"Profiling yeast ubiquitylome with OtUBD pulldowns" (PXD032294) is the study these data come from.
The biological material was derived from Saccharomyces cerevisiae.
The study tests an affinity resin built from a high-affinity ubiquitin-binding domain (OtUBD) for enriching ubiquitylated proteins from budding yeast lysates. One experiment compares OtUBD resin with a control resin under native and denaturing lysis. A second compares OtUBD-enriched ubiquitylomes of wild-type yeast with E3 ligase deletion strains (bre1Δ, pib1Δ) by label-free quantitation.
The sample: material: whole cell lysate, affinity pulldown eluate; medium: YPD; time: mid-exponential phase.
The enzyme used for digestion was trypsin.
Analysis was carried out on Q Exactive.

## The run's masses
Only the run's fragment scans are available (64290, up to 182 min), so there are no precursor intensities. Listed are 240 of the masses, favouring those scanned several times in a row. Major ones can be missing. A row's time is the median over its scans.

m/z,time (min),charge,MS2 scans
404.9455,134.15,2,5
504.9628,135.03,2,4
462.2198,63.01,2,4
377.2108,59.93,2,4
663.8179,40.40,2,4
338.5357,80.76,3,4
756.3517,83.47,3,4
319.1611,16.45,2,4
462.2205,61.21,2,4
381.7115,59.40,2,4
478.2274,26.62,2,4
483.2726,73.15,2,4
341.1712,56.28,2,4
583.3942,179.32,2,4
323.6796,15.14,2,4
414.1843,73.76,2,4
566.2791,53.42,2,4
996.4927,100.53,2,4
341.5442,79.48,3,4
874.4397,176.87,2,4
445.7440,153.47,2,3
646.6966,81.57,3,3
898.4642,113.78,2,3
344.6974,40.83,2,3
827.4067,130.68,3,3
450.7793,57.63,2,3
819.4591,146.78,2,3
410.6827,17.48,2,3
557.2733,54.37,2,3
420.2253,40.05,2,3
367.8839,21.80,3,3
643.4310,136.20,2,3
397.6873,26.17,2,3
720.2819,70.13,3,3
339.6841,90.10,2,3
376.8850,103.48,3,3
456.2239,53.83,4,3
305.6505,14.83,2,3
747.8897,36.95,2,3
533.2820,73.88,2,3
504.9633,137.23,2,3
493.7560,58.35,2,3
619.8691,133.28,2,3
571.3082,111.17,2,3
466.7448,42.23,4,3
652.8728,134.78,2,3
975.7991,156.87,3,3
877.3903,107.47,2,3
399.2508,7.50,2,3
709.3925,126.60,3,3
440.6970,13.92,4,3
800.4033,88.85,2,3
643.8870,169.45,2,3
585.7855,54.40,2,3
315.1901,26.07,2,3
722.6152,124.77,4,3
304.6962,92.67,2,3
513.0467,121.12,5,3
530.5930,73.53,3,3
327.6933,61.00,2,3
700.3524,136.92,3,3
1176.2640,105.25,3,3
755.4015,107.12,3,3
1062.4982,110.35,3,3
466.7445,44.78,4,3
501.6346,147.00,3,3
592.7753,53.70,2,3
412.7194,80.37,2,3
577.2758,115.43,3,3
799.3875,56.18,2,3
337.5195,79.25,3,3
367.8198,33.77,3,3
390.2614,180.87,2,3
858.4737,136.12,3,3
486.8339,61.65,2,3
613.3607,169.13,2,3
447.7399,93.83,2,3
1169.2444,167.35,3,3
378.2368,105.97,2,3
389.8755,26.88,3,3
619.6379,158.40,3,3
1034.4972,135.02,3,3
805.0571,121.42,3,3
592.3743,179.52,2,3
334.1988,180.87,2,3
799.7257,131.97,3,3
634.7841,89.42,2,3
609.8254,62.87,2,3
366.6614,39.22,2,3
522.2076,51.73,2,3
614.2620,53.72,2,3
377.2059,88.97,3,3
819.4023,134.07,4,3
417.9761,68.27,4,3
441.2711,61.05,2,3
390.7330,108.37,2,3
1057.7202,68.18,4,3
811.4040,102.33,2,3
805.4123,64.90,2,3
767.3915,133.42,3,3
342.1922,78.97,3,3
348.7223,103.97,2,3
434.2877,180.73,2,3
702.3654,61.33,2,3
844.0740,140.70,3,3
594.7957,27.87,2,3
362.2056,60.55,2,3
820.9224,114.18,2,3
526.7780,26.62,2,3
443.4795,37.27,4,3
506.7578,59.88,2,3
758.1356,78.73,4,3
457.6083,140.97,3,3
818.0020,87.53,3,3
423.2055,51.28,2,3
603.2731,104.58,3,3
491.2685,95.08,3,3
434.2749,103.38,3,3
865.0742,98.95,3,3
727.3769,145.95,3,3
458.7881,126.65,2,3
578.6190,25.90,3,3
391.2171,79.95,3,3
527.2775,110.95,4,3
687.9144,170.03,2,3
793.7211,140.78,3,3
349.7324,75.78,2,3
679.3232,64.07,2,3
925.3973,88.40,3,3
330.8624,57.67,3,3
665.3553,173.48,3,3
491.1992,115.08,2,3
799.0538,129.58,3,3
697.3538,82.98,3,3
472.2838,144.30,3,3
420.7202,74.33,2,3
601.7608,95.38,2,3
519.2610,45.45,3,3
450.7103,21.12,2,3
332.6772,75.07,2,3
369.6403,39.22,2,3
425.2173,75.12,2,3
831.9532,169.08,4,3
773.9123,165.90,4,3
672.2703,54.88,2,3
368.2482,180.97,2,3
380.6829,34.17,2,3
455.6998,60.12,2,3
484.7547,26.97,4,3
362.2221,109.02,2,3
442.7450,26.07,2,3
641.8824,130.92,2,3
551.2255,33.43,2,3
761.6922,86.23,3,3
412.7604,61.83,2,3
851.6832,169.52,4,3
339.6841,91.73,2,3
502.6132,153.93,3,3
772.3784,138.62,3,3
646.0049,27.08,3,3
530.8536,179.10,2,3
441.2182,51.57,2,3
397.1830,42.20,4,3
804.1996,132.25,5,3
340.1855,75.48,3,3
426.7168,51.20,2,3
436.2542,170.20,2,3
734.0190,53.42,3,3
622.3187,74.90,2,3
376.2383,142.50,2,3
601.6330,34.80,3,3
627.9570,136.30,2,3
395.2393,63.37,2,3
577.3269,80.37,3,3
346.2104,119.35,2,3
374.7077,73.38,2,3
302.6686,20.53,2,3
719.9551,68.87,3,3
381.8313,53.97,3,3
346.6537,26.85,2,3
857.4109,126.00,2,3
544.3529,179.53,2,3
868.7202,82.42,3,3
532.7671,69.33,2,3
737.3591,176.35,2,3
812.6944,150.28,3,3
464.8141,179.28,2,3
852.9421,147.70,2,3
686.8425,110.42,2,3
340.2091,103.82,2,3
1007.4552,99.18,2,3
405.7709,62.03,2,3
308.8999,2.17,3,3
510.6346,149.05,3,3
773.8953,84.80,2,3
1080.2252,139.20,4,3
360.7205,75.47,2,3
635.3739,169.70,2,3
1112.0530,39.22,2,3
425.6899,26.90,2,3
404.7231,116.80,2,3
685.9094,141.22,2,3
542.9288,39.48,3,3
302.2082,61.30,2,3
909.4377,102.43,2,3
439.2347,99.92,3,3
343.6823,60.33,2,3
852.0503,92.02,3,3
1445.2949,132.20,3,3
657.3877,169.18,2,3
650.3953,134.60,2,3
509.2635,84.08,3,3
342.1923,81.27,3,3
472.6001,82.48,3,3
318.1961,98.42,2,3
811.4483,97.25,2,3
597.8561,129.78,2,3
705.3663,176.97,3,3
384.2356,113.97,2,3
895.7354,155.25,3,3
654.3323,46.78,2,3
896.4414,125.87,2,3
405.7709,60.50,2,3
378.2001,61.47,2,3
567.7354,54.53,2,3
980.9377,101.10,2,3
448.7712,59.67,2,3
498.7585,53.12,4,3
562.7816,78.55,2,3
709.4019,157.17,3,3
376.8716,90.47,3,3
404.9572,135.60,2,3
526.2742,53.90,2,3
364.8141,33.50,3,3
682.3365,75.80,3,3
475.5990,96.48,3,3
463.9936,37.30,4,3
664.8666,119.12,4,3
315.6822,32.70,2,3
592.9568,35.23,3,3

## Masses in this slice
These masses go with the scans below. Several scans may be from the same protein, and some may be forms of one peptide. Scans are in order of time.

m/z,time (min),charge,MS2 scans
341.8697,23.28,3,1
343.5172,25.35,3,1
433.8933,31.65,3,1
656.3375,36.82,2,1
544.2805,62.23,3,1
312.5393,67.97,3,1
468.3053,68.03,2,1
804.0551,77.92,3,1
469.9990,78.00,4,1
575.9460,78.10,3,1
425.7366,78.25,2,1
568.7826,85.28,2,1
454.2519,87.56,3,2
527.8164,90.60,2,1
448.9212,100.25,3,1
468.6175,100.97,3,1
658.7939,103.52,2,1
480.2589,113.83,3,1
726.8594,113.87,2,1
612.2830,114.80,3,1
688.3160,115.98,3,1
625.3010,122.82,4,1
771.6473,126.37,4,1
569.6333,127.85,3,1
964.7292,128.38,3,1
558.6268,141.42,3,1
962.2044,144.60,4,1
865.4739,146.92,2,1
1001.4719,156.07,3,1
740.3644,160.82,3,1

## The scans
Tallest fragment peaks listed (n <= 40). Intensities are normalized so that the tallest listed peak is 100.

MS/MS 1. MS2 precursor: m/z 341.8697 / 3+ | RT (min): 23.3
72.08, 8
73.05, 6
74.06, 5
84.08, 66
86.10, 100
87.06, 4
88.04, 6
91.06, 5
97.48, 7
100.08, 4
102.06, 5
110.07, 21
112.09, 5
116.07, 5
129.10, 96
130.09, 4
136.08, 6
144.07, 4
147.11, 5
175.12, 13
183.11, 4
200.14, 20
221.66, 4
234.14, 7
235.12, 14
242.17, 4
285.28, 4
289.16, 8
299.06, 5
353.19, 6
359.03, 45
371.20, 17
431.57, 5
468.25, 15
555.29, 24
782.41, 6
Annotated peaks:
74.06 y1++
84.08 Imm-K-NH3
86.10 Imm-L/I
87.06 Imm-N
110.07 Imm-H
129.10 y1-H2O
130.09 y1-NH3
147.11 y1
234.14 y2
353.19 y3-H2O
371.20 y3
468.25 y4
555.29 y5
782.41 y7
Leading candidate: LKNISPHSK [0.99]
From: Sideroflexin FSF1 (FSF1, Q12029)

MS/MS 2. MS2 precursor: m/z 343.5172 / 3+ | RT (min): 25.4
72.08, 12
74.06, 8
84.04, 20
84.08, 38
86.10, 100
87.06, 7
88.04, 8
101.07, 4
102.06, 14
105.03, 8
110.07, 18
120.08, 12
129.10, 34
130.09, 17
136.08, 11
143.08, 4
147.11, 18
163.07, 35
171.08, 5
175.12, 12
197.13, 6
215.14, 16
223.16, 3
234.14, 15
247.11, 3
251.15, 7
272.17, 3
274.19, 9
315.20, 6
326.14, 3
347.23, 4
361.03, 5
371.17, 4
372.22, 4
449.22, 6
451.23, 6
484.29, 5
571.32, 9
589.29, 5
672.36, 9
Annotated peaks:
74.06 y1++
84.04 Imm-E-H2O
84.08 Imm-K-NH3
86.10 Imm-L/I
87.06 Imm-N
102.06 Imm-E
110.07 Imm-H
129.10 y1-H2O
130.09 y1-NH3
147.11 y1
215.14 a2
223.16 HI-CO internal
234.14 y2
251.15 HI internal
326.14 TSH internal
347.23 y3
449.22 y8-H2O++
484.29 y4
571.32 y5
672.36 y6
Leading candidate: LENTSHISK [0.99]
From: rDNA transcriptional regulator POL5 (POL5, P39985)

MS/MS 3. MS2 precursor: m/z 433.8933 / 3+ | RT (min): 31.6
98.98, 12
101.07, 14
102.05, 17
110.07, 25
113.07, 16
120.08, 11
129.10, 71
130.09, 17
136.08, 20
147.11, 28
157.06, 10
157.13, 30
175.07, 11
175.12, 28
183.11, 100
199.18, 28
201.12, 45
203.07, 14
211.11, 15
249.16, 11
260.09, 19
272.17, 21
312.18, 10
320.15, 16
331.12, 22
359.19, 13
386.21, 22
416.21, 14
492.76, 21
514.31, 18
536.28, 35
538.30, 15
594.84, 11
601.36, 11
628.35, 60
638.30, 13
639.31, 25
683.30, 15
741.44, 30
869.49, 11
Annotated peaks:
102.05 a1
175.12 y1
201.12 a2
211.11 b2-H2O
260.09 SDG internal
272.17 y2
331.12 SDGA internal
386.21 y3
492.76 y9++
514.31 y4
536.28 y10++
628.35 y5
741.44 y6
869.49 y8
Leading candidate: EVSDGAINKNPR [0.99]
From: Protein SSH4 (SSH4, P32343)

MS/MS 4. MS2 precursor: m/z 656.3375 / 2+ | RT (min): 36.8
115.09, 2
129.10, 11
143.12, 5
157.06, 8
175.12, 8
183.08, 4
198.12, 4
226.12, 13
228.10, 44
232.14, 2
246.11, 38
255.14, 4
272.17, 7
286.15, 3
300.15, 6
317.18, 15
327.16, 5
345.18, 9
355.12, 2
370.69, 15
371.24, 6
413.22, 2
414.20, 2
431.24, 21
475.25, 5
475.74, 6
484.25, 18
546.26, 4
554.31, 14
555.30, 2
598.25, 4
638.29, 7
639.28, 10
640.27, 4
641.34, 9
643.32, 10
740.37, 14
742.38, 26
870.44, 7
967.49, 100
Annotated peaks:
157.06 b2-H2O
175.12 y1
198.12 PQ-CO internal
226.12 PQ internal
228.10 b3-H2O
246.11 b3
255.14 y2-NH3
272.17 y2
317.18 a4
327.16 b4-H2O
345.18 b4
414.20 PQTS internal
475.25 y9-H2O++
475.74 y9-NH3++
484.25 y9++
554.31 y5
641.34 y6
740.37 b8-H2O
742.38 y7
870.44 y8
967.49 y9
Leading candidate: SSAVPQTSPGQPR [0.99]
From: Tyrosine-protein phosphatase CDC14 (CDC14, Q00684)

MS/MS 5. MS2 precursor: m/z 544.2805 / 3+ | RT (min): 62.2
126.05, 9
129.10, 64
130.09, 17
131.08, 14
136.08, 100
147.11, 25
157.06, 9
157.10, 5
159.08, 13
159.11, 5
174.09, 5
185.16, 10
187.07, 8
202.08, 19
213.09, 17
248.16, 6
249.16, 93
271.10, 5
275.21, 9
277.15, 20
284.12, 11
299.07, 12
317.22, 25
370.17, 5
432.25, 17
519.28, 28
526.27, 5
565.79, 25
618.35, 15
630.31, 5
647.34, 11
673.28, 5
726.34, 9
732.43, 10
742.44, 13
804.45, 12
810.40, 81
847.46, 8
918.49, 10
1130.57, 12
Annotated peaks:
129.10 y1-H2O
130.09 y1-NH3
147.11 y1
174.09 a2
202.08 b2
248.16 y2
271.10 b3-H2O
370.17 b4-H2O
565.79 y11++
732.43 y7
847.46 y8
918.49 y9
1130.57 y11
Leading candidate: NSSVIPDAN(+0.98)GGLKETK [0.90]
From: rDNA transcriptional regulator POL5 (POL5, P39985)

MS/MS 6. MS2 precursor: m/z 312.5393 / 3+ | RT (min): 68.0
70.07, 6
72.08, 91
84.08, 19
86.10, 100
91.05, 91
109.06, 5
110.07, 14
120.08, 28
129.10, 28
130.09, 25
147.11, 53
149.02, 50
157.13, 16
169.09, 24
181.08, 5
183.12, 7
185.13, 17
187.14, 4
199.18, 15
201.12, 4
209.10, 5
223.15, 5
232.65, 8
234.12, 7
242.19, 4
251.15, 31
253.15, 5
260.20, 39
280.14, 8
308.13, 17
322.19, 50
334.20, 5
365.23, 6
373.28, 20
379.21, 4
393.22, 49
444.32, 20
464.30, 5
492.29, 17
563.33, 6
Annotated peaks:
72.08 Imm-V
84.08 Imm-K-NH3
86.10 Imm-L/I
110.07 Imm-H
129.10 y1-H2O
130.09 y1-NH3
147.11 y1
157.13 AL-CO internal
185.13 AL internal
187.14 y3++
209.10 HA internal
223.15 a2
242.19 y2-H2O
251.15 b2
260.20 y2
280.14 HAA internal
322.19 b3
365.23 a4
373.28 y3
379.21 HAAV internal
393.22 b4
444.32 y4
464.30 a5
492.29 b5
563.33 b6
Leading candidate: LHAAVALIK [0.99]
From: rDNA transcriptional regulator POL5 (POL5, P39985)

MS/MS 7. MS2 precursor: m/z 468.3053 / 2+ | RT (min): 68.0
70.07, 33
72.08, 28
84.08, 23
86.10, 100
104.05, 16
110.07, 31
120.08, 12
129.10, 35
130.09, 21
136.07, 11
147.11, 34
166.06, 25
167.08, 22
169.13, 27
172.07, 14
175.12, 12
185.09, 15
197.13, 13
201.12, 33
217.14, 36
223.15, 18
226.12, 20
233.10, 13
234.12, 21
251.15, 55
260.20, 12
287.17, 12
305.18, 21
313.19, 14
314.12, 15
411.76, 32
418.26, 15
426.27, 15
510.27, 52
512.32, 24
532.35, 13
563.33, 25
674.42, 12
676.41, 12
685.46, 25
Same neutral mass as scan 6, in a different charge state and at about the same time. Shared peaks include scan 6's b2, b6, y1 and y2.
Annotated peaks:
72.08 Imm-V
84.08 Imm-K-NH3
86.10 Imm-L/I
110.07 Imm-H
129.10 y1-H2O
130.09 y1-NH3
147.11 y1
223.15 a2
251.15 b2
260.20 y2
313.19 AAVA internal
411.76 y8++
563.33 b6
676.41 b7
685.46 y7
Leading candidate: LHAAVALIK [0.99]
From: rDNA transcriptional regulator POL5 (POL5, P39985)

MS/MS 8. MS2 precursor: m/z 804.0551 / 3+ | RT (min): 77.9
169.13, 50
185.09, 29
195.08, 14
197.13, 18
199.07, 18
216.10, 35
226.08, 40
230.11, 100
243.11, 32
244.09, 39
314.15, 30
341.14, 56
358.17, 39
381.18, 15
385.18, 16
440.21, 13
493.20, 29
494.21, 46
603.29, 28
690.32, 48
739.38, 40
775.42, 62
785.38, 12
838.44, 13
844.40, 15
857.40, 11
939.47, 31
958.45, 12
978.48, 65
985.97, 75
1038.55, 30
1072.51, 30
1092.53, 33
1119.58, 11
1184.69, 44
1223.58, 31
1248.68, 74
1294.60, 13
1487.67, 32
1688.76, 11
Annotated peaks:
216.10 a2
226.08 b2-H2O
244.09 b2
341.14 b3
440.21 b4
844.40 y16++
857.40 y8
958.45 y9
985.97 y19++
1072.51 y10
1487.67 y14
Leading candidate: NEPVPSVSISNDVNTHNEGSSVK [0.90]
From: 1-acyl-sn-glycerol-3-phosphate acyltransferase (SLC1, P33333)

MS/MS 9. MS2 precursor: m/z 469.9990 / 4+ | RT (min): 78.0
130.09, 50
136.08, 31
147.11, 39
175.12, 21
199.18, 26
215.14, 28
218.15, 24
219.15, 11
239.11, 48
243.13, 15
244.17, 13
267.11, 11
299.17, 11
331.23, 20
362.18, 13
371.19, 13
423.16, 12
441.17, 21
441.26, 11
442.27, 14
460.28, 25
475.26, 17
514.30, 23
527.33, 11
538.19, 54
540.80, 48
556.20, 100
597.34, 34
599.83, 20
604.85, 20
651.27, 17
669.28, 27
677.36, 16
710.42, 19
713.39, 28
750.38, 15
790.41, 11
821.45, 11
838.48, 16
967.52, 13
Annotated peaks:
130.09 y1-NH3
147.11 y1
215.14 LE-CO internal
218.15 y2
239.11 b2
243.13 LE internal
267.11 HE internal
299.17 y5++
331.23 y3
371.19 LEQ internal
423.16 b4-H2O
441.17 b4
441.26 y11+++
442.27 y4-H2O
460.28 y4
475.26 y8-H2O++
538.19 b5-H2O
540.80 y9++
556.20 b5
597.34 y5
604.85 y10++
651.27 b6-H2O
669.28 b6
710.42 y6
821.45 y7-NH3
838.48 y7
967.52 y8
Leading candidate: HTSDDLKLEQLHELAK [0.99]
From: rDNA transcriptional regulator POL5 (POL5, P39985)

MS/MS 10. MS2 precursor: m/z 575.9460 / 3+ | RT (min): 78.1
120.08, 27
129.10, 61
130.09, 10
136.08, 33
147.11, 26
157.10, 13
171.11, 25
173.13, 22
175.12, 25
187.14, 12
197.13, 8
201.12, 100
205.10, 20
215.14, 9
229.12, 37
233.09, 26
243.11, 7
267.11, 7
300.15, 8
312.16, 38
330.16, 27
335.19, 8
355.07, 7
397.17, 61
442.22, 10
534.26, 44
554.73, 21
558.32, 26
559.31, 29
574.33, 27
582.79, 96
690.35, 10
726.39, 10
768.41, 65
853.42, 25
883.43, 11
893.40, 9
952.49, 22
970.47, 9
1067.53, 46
Annotated peaks:
175.12 y1
187.14 LT-CO internal
197.13 LT-H2O internal
201.12 a2
205.10 TM-CO internal
215.14 LT internal
229.12 b2
233.09 TM internal
312.16 b3-H2O
330.16 b3
397.17 PPSN(+0.98) internal
442.22 y9++
534.26 y11++
574.33 y6
582.79 y12++
768.41 y8
883.43 y9
970.47 y10
1067.53 y11
Leading candidate: DLTMTPPSN(+0.98)GHGALSAR [0.99]
From: Tyrosine-protein phosphatase CDC14 (CDC14, Q00684)

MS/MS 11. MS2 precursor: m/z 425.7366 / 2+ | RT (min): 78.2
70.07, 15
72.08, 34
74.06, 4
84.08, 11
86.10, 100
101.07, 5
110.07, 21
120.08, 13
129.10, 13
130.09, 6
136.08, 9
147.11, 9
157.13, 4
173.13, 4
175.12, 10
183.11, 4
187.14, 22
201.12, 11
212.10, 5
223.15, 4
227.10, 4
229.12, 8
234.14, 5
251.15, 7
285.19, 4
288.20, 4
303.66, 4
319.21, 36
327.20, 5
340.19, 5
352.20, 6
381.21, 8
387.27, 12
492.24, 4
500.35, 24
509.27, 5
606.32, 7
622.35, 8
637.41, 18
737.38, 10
Annotated peaks:
84.08 Imm-K-NH3
86.10 Imm-L/I
101.07 Imm-Q
120.08 Imm-F
129.10 y1-H2O
130.09 y1-NH3
147.11 y1
201.12 a2
229.12 b2
234.14 y2
381.21 y3
492.24 y4-NH3
509.27 y4
622.35 y5
737.38 y6
Leading candidate: LDIQFSK [0.99]
From: Protein SSH4 (SSH4, P32343)

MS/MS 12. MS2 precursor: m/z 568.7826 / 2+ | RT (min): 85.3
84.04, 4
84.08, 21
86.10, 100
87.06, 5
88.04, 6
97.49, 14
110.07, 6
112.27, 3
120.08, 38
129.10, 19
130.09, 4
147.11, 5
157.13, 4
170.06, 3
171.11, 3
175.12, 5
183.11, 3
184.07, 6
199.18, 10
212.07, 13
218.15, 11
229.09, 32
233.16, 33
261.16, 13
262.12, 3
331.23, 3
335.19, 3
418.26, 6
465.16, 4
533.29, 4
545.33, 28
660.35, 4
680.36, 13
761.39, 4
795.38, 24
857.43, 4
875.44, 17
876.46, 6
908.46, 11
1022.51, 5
Annotated peaks:
84.08 Imm-K-NH3
86.10 Imm-L/I
87.06 a1
88.04 Imm-D
120.08 Imm-F
129.10 y1-H2O
130.09 y1-NH3
147.11 y1
212.07 b2-NH3
218.15 y2
229.09 b2
331.23 y3
418.26 y4
465.16 DFDS internal
533.29 y5
680.36 y6
795.38 y7
908.46 y8
1022.51 y9
Leading candidate: NNIDFDSIAK [0.99]
From: Peptide-N(4)-(N-acetyl-beta-glucosaminyl)asparagine amidase (PNG1, Q02890)

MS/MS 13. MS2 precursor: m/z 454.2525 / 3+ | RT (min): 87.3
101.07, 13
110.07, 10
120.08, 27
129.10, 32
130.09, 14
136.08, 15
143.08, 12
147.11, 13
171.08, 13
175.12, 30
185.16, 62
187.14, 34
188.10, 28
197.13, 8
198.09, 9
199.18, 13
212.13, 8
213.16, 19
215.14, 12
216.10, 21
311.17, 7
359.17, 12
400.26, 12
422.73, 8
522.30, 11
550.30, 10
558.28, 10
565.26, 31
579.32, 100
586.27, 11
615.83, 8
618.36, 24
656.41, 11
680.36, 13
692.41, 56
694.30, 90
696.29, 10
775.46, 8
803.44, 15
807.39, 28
Annotated peaks:
120.08 Imm-F
129.10 y1-H2O
130.09 y1-NH3
147.11 y1
187.14 y3++
558.28 a5
586.27 b5
775.46 y7
Leading candidate: NRPM(+15.99)APFGTIIK [0.90]
From: Pore and endoplasmic reticulum protein of 33 kDa (PER33, Q12144)

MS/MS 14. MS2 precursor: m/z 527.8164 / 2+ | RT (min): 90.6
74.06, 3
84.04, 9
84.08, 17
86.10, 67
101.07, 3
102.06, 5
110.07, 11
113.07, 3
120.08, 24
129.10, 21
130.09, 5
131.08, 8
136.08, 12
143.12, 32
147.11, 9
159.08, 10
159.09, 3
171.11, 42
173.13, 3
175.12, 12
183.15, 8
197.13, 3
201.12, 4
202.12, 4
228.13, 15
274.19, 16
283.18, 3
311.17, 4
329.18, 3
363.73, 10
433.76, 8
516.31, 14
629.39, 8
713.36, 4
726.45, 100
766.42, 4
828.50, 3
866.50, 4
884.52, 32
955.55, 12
Annotated peaks:
74.06 Imm-T
84.04 Imm-E-H2O
86.10 Imm-L/I
102.06 Imm-E
131.08 GT-CO internal
143.12 a2
159.08 GT internal
171.11 b2
175.12 y1
228.13 b3
274.19 y2
311.17 b4-H2O
329.18 b4
363.73 y6++
433.76 y8-H2O++
516.31 y4
629.39 y5
726.45 y6
866.50 y8-H2O
884.52 y8
955.55 y9
Leading candidate: VAGTPLLEVR [0.99]
From: Pre-mRNA-splicing factor SNU114 (SNU114, P36048)

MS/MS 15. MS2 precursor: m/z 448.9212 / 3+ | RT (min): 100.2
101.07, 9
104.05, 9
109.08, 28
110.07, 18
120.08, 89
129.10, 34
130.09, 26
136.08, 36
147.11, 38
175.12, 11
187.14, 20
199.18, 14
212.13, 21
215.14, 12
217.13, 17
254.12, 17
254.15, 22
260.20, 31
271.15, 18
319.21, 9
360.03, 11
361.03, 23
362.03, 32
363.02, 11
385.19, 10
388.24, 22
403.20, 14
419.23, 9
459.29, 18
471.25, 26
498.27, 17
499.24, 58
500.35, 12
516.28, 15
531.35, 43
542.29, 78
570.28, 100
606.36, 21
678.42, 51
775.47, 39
Against scan 13, this peptide measures about 15.99 Da lighter. Shared peaks include that scan's y1, y3++ and y7. Shifted by that mass: scan 13's b5 to 570.28.
Annotated peaks:
104.05 Imm-M
120.08 Imm-F
129.10 y1-H2O
130.09 y1-NH3
147.11 y1
187.14 y3++
215.14 TI internal
254.12 b2-NH3
260.20 y2
271.15 b2
388.24 y7++
403.20 PFGT internal
419.23 FGTI internal
471.25 a4
499.24 b4
516.28 PFGTI internal
531.35 y5
542.29 a5
570.28 b5
678.42 y6
775.47 y7
Leading candidate: NRPMAPFGTIIK [0.99]
From: Pore and endoplasmic reticulum protein of 33 kDa (PER33, Q12144)

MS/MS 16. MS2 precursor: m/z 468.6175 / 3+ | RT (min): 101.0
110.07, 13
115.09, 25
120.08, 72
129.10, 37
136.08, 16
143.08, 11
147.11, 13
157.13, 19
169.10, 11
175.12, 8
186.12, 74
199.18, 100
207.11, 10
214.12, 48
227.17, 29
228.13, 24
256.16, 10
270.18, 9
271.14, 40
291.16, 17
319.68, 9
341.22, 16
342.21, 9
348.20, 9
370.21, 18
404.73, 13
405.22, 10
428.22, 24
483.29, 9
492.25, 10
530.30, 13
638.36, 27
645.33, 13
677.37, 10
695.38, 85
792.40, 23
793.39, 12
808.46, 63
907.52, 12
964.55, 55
Annotated peaks:
110.07 Imm-H
129.10 y1-H2O
147.11 y1
186.12 y2-H2O
199.18 a2
214.12 NV internal
227.17 b2
228.13 IN internal
256.16 VGV internal
270.18 GVI internal
271.14 NVG internal
291.16 y3
319.68 y6++
341.22 b3
348.20 y7++
370.21 NVGV internal
404.73 y8++
405.22 GPLH internal
428.22 y4
492.25 PLHSG internal
638.36 y6
677.37 y7-H2O
695.38 y7
808.46 y8
907.52 y9
964.55 y10
Leading candidate: IINVGVIGPLHSGK [0.99]
From: Pre-mRNA-splicing factor SNU114 (SNU114, P36048)

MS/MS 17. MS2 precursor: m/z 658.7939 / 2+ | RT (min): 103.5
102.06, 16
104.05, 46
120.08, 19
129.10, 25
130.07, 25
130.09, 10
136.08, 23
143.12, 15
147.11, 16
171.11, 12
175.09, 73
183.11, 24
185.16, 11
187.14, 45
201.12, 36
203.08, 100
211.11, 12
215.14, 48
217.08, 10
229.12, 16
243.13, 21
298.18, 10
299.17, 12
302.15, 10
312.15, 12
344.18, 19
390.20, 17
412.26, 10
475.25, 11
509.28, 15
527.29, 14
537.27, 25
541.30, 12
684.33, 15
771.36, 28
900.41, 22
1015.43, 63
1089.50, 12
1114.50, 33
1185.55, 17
Annotated peaks:
102.06 Imm-E
104.05 Imm-M
120.08 Imm-F
129.10 y1-H2O
130.09 y1-NH3
143.12 AV-CO internal
147.11 y1
171.11 AV internal
175.09 a2
203.08 b2
217.08 ES internal
302.15 b3
390.20 y3
537.27 y4
684.33 y5
771.36 y6
900.41 y7
1015.43 y8
1114.50 y9
1185.55 y10
Leading candidate: MAVDESFFNEK [0.99]
From: rDNA transcriptional regulator POL5 (POL5, P39985)

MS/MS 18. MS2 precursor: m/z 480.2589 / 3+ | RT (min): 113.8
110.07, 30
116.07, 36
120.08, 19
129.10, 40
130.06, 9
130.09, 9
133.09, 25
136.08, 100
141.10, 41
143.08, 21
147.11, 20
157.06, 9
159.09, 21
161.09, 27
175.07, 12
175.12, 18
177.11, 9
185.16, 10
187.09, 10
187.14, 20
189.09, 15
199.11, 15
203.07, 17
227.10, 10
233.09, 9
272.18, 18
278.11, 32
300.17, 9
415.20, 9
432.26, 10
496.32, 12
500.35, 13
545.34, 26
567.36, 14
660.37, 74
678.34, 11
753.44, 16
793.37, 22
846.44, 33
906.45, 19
Annotated peaks:
110.07 Imm-H
129.10 y1-H2O
130.09 y1-NH3
147.11 y1
159.09 Imm-W
161.09 a2
189.09 b2
496.32 y4
567.36 y5
753.44 y6
Leading candidate: STPEGTLWAHVLK [0.90]
From: Pre-mRNA-splicing factor SNU114 (SNU114, P36048)
Probable co-eluting peptide: IWDISGLR/2 at m/z 480.27, with y1 175.12, b2 300.17, b3 415.20, y4 432.26, y5 545.34, y6 660.37, y7 846.44

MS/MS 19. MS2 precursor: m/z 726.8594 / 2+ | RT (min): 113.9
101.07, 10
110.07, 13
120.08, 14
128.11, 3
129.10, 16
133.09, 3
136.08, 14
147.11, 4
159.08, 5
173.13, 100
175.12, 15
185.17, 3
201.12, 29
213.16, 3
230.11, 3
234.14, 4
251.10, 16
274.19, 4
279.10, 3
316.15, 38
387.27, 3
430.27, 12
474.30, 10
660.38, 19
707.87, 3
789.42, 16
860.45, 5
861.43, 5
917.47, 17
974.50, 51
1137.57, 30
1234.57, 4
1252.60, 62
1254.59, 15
Annotated peaks:
136.08 Imm-Y
173.13 a2
175.12 y1
185.17 LV-CO internal
201.12 b2
213.16 LV internal
251.10 DY-CO internal
274.19 y2
279.10 DY internal
316.15 b3
387.27 y3
474.30 y4
660.38 y5
789.42 y6
860.45 y7
917.47 y8
974.50 y9
1137.57 y10
1234.57 y11-H2O
1252.60 y11
Leading candidate: TVDYGGAEWSLVR [0.99]
From: Pre-mRNA-splicing factor SNU114 (SNU114, P36048)

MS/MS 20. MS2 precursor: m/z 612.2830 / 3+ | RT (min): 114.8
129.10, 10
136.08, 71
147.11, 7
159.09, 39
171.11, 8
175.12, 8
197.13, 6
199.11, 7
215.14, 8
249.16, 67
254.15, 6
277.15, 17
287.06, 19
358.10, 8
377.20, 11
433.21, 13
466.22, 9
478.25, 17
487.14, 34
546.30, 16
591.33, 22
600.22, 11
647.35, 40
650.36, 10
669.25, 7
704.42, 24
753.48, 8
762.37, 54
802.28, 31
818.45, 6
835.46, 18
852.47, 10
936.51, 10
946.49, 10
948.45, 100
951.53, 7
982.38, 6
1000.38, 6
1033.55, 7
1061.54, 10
Annotated peaks:
129.10 y1-H2O
147.11 y1
287.06 b2
358.10 b3
377.20 y3
478.25 y4
487.14 b4
591.33 y5
600.22 b5
669.25 b6-H2O
704.42 y6
802.28 b7
835.46 y7
936.51 y8
982.38 b9-H2O
1000.38 b9
1033.55 y9
Leading candidate: HC(+45.99)AEISDPTMLLTTEK [0.99]
From: Sideroflexin FSF1 (FSF1, Q12029)
Probable co-eluting peptide: YLWDTLNSGR/2 at m/z 612.80, with y1 175.12, b2 277.15, y4 433.21, y5 546.30, y6 647.35, y7 762.37, y8 948.45

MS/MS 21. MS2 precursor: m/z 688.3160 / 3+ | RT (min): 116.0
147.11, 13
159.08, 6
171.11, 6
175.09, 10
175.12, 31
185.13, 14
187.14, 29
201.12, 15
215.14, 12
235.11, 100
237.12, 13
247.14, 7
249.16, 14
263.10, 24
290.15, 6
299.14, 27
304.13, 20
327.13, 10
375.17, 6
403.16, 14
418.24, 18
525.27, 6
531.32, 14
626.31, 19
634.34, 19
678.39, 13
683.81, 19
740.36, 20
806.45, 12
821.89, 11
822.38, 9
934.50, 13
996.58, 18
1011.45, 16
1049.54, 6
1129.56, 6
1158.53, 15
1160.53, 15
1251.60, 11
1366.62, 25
Annotated peaks:
159.08 GT internal
175.12 y1
235.11 a2
263.10 b2
290.15 y2
403.16 b4-H2O
418.24 y3
525.27 y8++
531.32 y4
626.31 y10++
678.39 y5
683.81 y11++
740.36 y12++
806.45 y6
821.89 y13++
934.50 y7
1049.54 y8
1251.60 y10
1366.62 y11
Leading candidate: DFGTYLDSDDQQFIKDR [0.99]
From: Protein SSH4 (SSH4, P32343)

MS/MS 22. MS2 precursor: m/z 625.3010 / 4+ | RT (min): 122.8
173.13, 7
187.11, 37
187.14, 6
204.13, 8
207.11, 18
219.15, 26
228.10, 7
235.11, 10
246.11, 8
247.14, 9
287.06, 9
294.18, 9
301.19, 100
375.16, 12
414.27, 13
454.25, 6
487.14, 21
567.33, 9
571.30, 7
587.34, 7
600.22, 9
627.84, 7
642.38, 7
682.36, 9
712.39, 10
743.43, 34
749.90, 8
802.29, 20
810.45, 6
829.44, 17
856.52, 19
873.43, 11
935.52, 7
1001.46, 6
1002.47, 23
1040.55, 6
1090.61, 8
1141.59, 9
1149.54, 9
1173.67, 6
Compared with scan 20, this peptide measures about 663.35 Da heavier. Shared peaks include scan 20's b2, b4, b5 and b7. Moved by the same mass: that scan's y1 to 810.45 (y7 here), y3 to 1040.55 (y9 here), y4 to 1141.59 (y10 here).
Annotated peaks:
287.06 b2
454.25 y4
487.14 b4
567.33 y5
571.30 y10++
600.22 b5
627.84 y11++
682.36 y6
749.90 y13++
802.29 b7
810.45 y7
1040.55 y9
1141.59 y10
Leading candidate: HC(+45.99)AEISDPTMLLTTEKDLAHAR [0.99]
From: Sideroflexin FSF1 (FSF1, Q12029)

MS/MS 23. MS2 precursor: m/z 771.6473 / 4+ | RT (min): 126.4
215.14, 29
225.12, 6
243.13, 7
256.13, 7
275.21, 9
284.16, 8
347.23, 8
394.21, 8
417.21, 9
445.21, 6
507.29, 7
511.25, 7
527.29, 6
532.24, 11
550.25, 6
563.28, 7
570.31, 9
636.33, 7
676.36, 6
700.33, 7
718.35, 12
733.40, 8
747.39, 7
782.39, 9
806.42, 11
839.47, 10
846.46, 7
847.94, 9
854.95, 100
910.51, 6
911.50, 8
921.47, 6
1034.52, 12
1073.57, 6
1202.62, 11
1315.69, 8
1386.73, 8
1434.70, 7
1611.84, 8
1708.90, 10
Annotated peaks:
215.14 a2
225.12 b2-H2O
243.13 b2
256.13 SPA internal
275.21 y2
394.21 PPQA internal
445.21 b4-H2O
507.29 PPQAI internal
511.25 PAIND internal
527.29 y4
532.24 b5-H2O
550.25 b5
570.31 y15+++
700.33 b7-H2O
718.35 b7
806.42 y14++
839.47 y7
854.95 y15++
910.51 y8
911.50 y16++
1073.57 y9
1202.62 y10
1315.69 y11
1386.73 y12
1611.84 y14
1708.90 y15
Leading candidate: EIGYSPAINDTTLPPQAIEYAALQHDKK [0.99]
From: 1-acyl-sn-glycerol-3-phosphate acyltransferase (SLC1, P33333)

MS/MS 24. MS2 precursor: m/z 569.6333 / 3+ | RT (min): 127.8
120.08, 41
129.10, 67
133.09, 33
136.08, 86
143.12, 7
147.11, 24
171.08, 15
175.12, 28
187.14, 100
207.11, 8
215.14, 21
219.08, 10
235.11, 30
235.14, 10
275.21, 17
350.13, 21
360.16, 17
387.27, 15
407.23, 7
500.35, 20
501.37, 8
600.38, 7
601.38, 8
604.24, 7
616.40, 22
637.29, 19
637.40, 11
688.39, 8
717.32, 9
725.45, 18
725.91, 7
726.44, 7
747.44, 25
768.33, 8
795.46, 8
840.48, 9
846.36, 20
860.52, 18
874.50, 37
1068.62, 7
Annotated peaks:
129.10 y1-H2O
147.11 y1
219.08 a2
275.21 y2
604.24 b5
616.40 y5
717.32 b6
747.44 y6
846.36 b7
860.52 y7
Leading candidate: DMNKDIELMDLLKK with an M+1 precursor [0.99]
From: rDNA transcriptional regulator POL5 (POL5, P39985)

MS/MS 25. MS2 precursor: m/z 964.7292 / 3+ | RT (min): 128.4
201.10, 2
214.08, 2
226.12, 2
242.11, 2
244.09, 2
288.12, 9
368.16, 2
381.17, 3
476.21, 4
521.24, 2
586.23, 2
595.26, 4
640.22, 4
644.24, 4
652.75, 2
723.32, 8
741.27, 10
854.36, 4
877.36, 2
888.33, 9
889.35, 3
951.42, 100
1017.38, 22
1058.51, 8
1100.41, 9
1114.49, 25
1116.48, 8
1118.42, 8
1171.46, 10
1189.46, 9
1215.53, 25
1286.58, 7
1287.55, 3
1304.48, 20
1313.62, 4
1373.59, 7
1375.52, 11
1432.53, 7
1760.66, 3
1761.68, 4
Annotated peaks:
244.09 DAG internal
288.12 TAD internal
368.16 EHT internal
476.21 y8++
586.23 b10-H2O++
595.26 y5
640.22 b5
652.75 b11++
723.32 y6
741.27 b6
854.36 y7
888.33 b7
951.42 y8
1017.38 b8
1100.41 b9-H2O
1114.49 y9
1118.42 b9
1171.46 b10-H2O
1189.46 b10
1215.53 y10
1286.58 y11
1304.48 b11
1373.59 y12
1375.52 b12
1432.53 b13
1760.66 b17-H2O
Leading candidate: (+42.01)-SDEEHTFETADAGSSATYPMQC(+45.99)SALR [0.99]
From: Eukaryotic translation initiation factor 5A-1 (HYP2, P23301)

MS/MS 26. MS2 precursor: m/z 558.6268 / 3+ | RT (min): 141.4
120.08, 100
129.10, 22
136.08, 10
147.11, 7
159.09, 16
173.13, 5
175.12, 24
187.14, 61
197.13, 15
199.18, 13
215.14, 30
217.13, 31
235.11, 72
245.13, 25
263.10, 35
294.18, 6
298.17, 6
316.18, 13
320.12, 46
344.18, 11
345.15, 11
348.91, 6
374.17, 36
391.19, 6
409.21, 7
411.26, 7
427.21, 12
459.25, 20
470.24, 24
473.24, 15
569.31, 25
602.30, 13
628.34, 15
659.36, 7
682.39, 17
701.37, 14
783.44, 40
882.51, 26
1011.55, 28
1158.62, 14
Annotated peaks:
120.08 Imm-F
175.12 y1
187.14 TI-CO internal
197.13 VP internal
215.14 TI internal
217.13 PF-CO internal
235.11 a2
245.13 PF internal
263.10 b2
320.12 b3
374.17 PFE internal
470.24 y4
473.24 VPFE internal
569.31 y5
628.34 y11++
682.39 y6
783.44 y7
882.51 y8
1011.55 y9
1158.62 y10
Leading candidate: DFGVPFEVTIVSAHR [0.99]
From: Phosphoribosylaminoimidazole carboxylase (ADE2, P21264)

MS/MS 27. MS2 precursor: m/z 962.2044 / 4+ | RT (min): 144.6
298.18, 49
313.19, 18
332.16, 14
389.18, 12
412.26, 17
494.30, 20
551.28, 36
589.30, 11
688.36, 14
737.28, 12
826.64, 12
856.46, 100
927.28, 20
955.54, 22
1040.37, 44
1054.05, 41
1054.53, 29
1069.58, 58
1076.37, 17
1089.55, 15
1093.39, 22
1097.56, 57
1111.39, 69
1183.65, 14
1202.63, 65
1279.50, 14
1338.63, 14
Annotated peaks:
298.18 PIS internal
332.16 PAY internal
494.30 y4
856.46 y7
927.28 b9
955.54 y8
1040.37 b10
1054.05 y18++
1069.58 y9
1093.39 b11-H2O
1097.56 y19++
1111.39 b11
1202.63 y21++
1279.50 b13
Leading candidate: DGSDTC(+45.99)TSNLAPAYPISPVDNFNTHINVPHQFISK [0.90]
From: Protein SUR7 (SUR7, P54003)

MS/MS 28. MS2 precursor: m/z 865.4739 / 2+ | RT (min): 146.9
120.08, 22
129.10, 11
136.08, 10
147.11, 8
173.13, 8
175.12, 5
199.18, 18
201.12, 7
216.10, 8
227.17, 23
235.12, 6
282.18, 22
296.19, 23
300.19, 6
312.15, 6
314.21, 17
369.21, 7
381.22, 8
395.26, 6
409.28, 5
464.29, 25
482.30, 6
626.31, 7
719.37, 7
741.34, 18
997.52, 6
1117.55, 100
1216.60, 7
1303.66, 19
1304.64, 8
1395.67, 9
Annotated peaks:
129.10 y1-H2O
147.11 y1
173.13 LS-CO internal
199.18 a2
201.12 LS internal
227.17 b2
282.18 ISV-H2O internal
296.19 b3-H2O
300.19 ISV internal
314.21 b3
409.28 b4-H2O
626.31 PSDVNI internal
719.37 y6
1117.55 y10
1216.60 y11
1303.66 y12
Leading candidate: LLSISVPSDVNIDVMK [0.90]
From: Pre-mRNA-splicing factor SNU114 (SNU114, P36048)

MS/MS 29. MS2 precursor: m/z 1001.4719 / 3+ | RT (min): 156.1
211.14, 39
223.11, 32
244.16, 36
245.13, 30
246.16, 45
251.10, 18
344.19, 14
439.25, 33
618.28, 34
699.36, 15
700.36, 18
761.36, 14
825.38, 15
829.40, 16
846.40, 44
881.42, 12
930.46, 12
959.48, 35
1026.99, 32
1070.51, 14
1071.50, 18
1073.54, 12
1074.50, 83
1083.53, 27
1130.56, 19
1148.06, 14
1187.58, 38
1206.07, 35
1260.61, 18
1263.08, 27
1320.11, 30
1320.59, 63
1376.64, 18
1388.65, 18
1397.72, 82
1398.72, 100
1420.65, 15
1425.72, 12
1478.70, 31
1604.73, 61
Annotated peaks:
223.11 a2
251.10 b2
1026.99 y16++
1083.53 y17++
1148.06 y18++
1263.08 y20++
1320.11 y21++
1376.64 y22++
Leading candidate: YSLNDDEIYQLAC(+45.99)RDEQEQIELIR [0.90]
From: Peptide-N(4)-(N-acetyl-beta-glucosaminyl)asparagine amidase (PNG1, Q02890)

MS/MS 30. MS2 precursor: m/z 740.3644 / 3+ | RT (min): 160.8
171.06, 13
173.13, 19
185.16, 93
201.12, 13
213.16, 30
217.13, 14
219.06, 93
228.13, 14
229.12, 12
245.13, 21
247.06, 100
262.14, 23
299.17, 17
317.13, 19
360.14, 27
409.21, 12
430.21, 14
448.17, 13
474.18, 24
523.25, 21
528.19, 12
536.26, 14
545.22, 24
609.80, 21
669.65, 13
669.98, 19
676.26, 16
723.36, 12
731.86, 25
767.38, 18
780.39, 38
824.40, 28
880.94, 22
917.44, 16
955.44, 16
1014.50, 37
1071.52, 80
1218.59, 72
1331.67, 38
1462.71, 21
Annotated peaks:
173.13 SI-CO internal
185.16 a2
201.12 SI internal
213.16 b2
217.13 ML-CO internal
219.06 PC(+45.99)-CO internal
228.13 LN internal
245.13 ML internal
247.06 PC(+45.99) internal
262.14 y2
299.17 LNA internal
317.13 NAM internal
360.14 PC(+45.99)L internal
409.21 y3
430.21 LNAM internal
448.17 C(+45.99)LNA internal
474.18 PC(+45.99)LN internal
523.25 y4
536.26 y10++
545.22 PC(+45.99)LNA internal
609.80 y11++
669.65 y18+++
669.98 y18+++ isotope
676.26 PC(+45.99)LNAM internal
723.36 y6
731.86 y13++
767.38 y14++
780.39 y7
824.40 y15++
880.94 y16++
917.44 y8
955.44 y17++
1014.50 y9
1071.52 y10
1218.59 y11
1331.67 y12
1462.71 y13
Leading candidate: LVPC(+45.99)LNAMLFGPHGSINFDK [0.99]
From: rDNA transcriptional regulator POL5 (POL5, P39985)

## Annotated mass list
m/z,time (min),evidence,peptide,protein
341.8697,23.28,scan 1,LKNISPHSK,FSF1
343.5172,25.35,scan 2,LENTSHISK,POL5
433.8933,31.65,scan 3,EVSDGAINKNPR,SSH4
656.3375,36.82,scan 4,SSAVPQTSPGQPR,CDC14
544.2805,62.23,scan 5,NSSVIPDAN(+0.98)GGLKETK,POL5
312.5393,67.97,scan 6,LHAAVALIK,POL5
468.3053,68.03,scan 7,LHAAVALIK,POL5
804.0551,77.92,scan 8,NEPVPSVSISNDVNTHNEGSSVK,SLC1
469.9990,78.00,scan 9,HTSDDLKLEQLHELAK,POL5
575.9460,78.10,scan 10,DLTMTPPSN(+0.98)GHGALSAR,CDC14
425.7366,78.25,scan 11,LDIQFSK,SSH4
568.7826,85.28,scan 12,NNIDFDSIAK,PNG1
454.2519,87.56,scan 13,NRPM(+15.99)APFGTIIK,PER33
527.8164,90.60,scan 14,VAGTPLLEVR,SNU114
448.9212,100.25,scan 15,NRPMAPFGTIIK,PER33
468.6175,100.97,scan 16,IINVGVIGPLHSGK,SNU114
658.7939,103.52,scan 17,MAVDESFFNEK,POL5
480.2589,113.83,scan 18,STPEGTLWAHVLK,SNU114
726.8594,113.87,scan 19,TVDYGGAEWSLVR,SNU114
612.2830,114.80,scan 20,HC(+45.99)AEISDPTMLLTTEK,FSF1
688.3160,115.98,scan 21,DFGTYLDSDDQQFIKDR,SSH4
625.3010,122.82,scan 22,HC(+45.99)AEISDPTMLLTTEKDLAHAR,FSF1
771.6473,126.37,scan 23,EIGYSPAINDTTLPPQAIEYAALQHDKK,SLC1
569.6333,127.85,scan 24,DMNKDIELMDLLKK with an M+1 precursor,POL5
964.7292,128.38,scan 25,(+42.01)-SDEEHTFETADAGSSATYPMQC(+45.99)SALR,HYP2
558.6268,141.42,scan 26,DFGVPFEVTIVSAHR,ADE2
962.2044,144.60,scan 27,DGSDTC(+45.99)TSNLAPAYPISPVDNFNTHINVPHQFISK,SUR7
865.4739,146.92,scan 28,LLSISVPSDVNIDVMK,SNU114
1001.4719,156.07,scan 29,YSLNDDEIYQLAC(+45.99)RDEQEQIELIR,PNG1
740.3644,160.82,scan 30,LVPC(+45.99)LNAMLFGPHGSINFDK,POL5

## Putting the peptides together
- Scans 1, 20 and 22: 3 peptides of Sideroflexin FSF1 (FSF1, Q12029). These scans cover residues 27-48 and 170-178 of its 327 residues.
- Scans 2, 5, 6, 7, 9, 17, 24 and 30: 7 peptides of rDNA transcriptional regulator POL5 (POL5, P39985). These scans cover residues 22-30, 262-277, 304-312, 334-344, 415-434, 515-530 and 925-938 of its 1022 residues.
- Scans 3, 11 and 21: 3 peptides of Protein SSH4 (SSH4, P32343). These scans cover residues 157-173, 204-210 and 545-556 of its 579 residues.
- Scans 4 and 10: 2 peptides of Tyrosine-protein phosphatase CDC14 (CDC14, Q00684). These scans cover residues 389-405 and 422-434 of its 551 residues.
- Scans 8 and 23: 2 peptides of 1-acyl-sn-glycerol-3-phosphate acyltransferase (SLC1, P33333). These scans cover residues 244-271 and 278-300 of its 303 residues.
- Scans 12 and 29: 2 peptides of Peptide-N(4)-(N-acetyl-beta-glucosaminyl)asparagine amidase (PNG1, Q02890). These scans cover residues 8-17 and 302-325 of its 363 residues.
- Scans 14, 16, 18, 19 and 28: 5 peptides of Pre-mRNA-splicing factor SNU114 (SNU114, P36048). These scans cover residues 133-146, 462-487, 820-835 and 894-903 of its 1008 residues.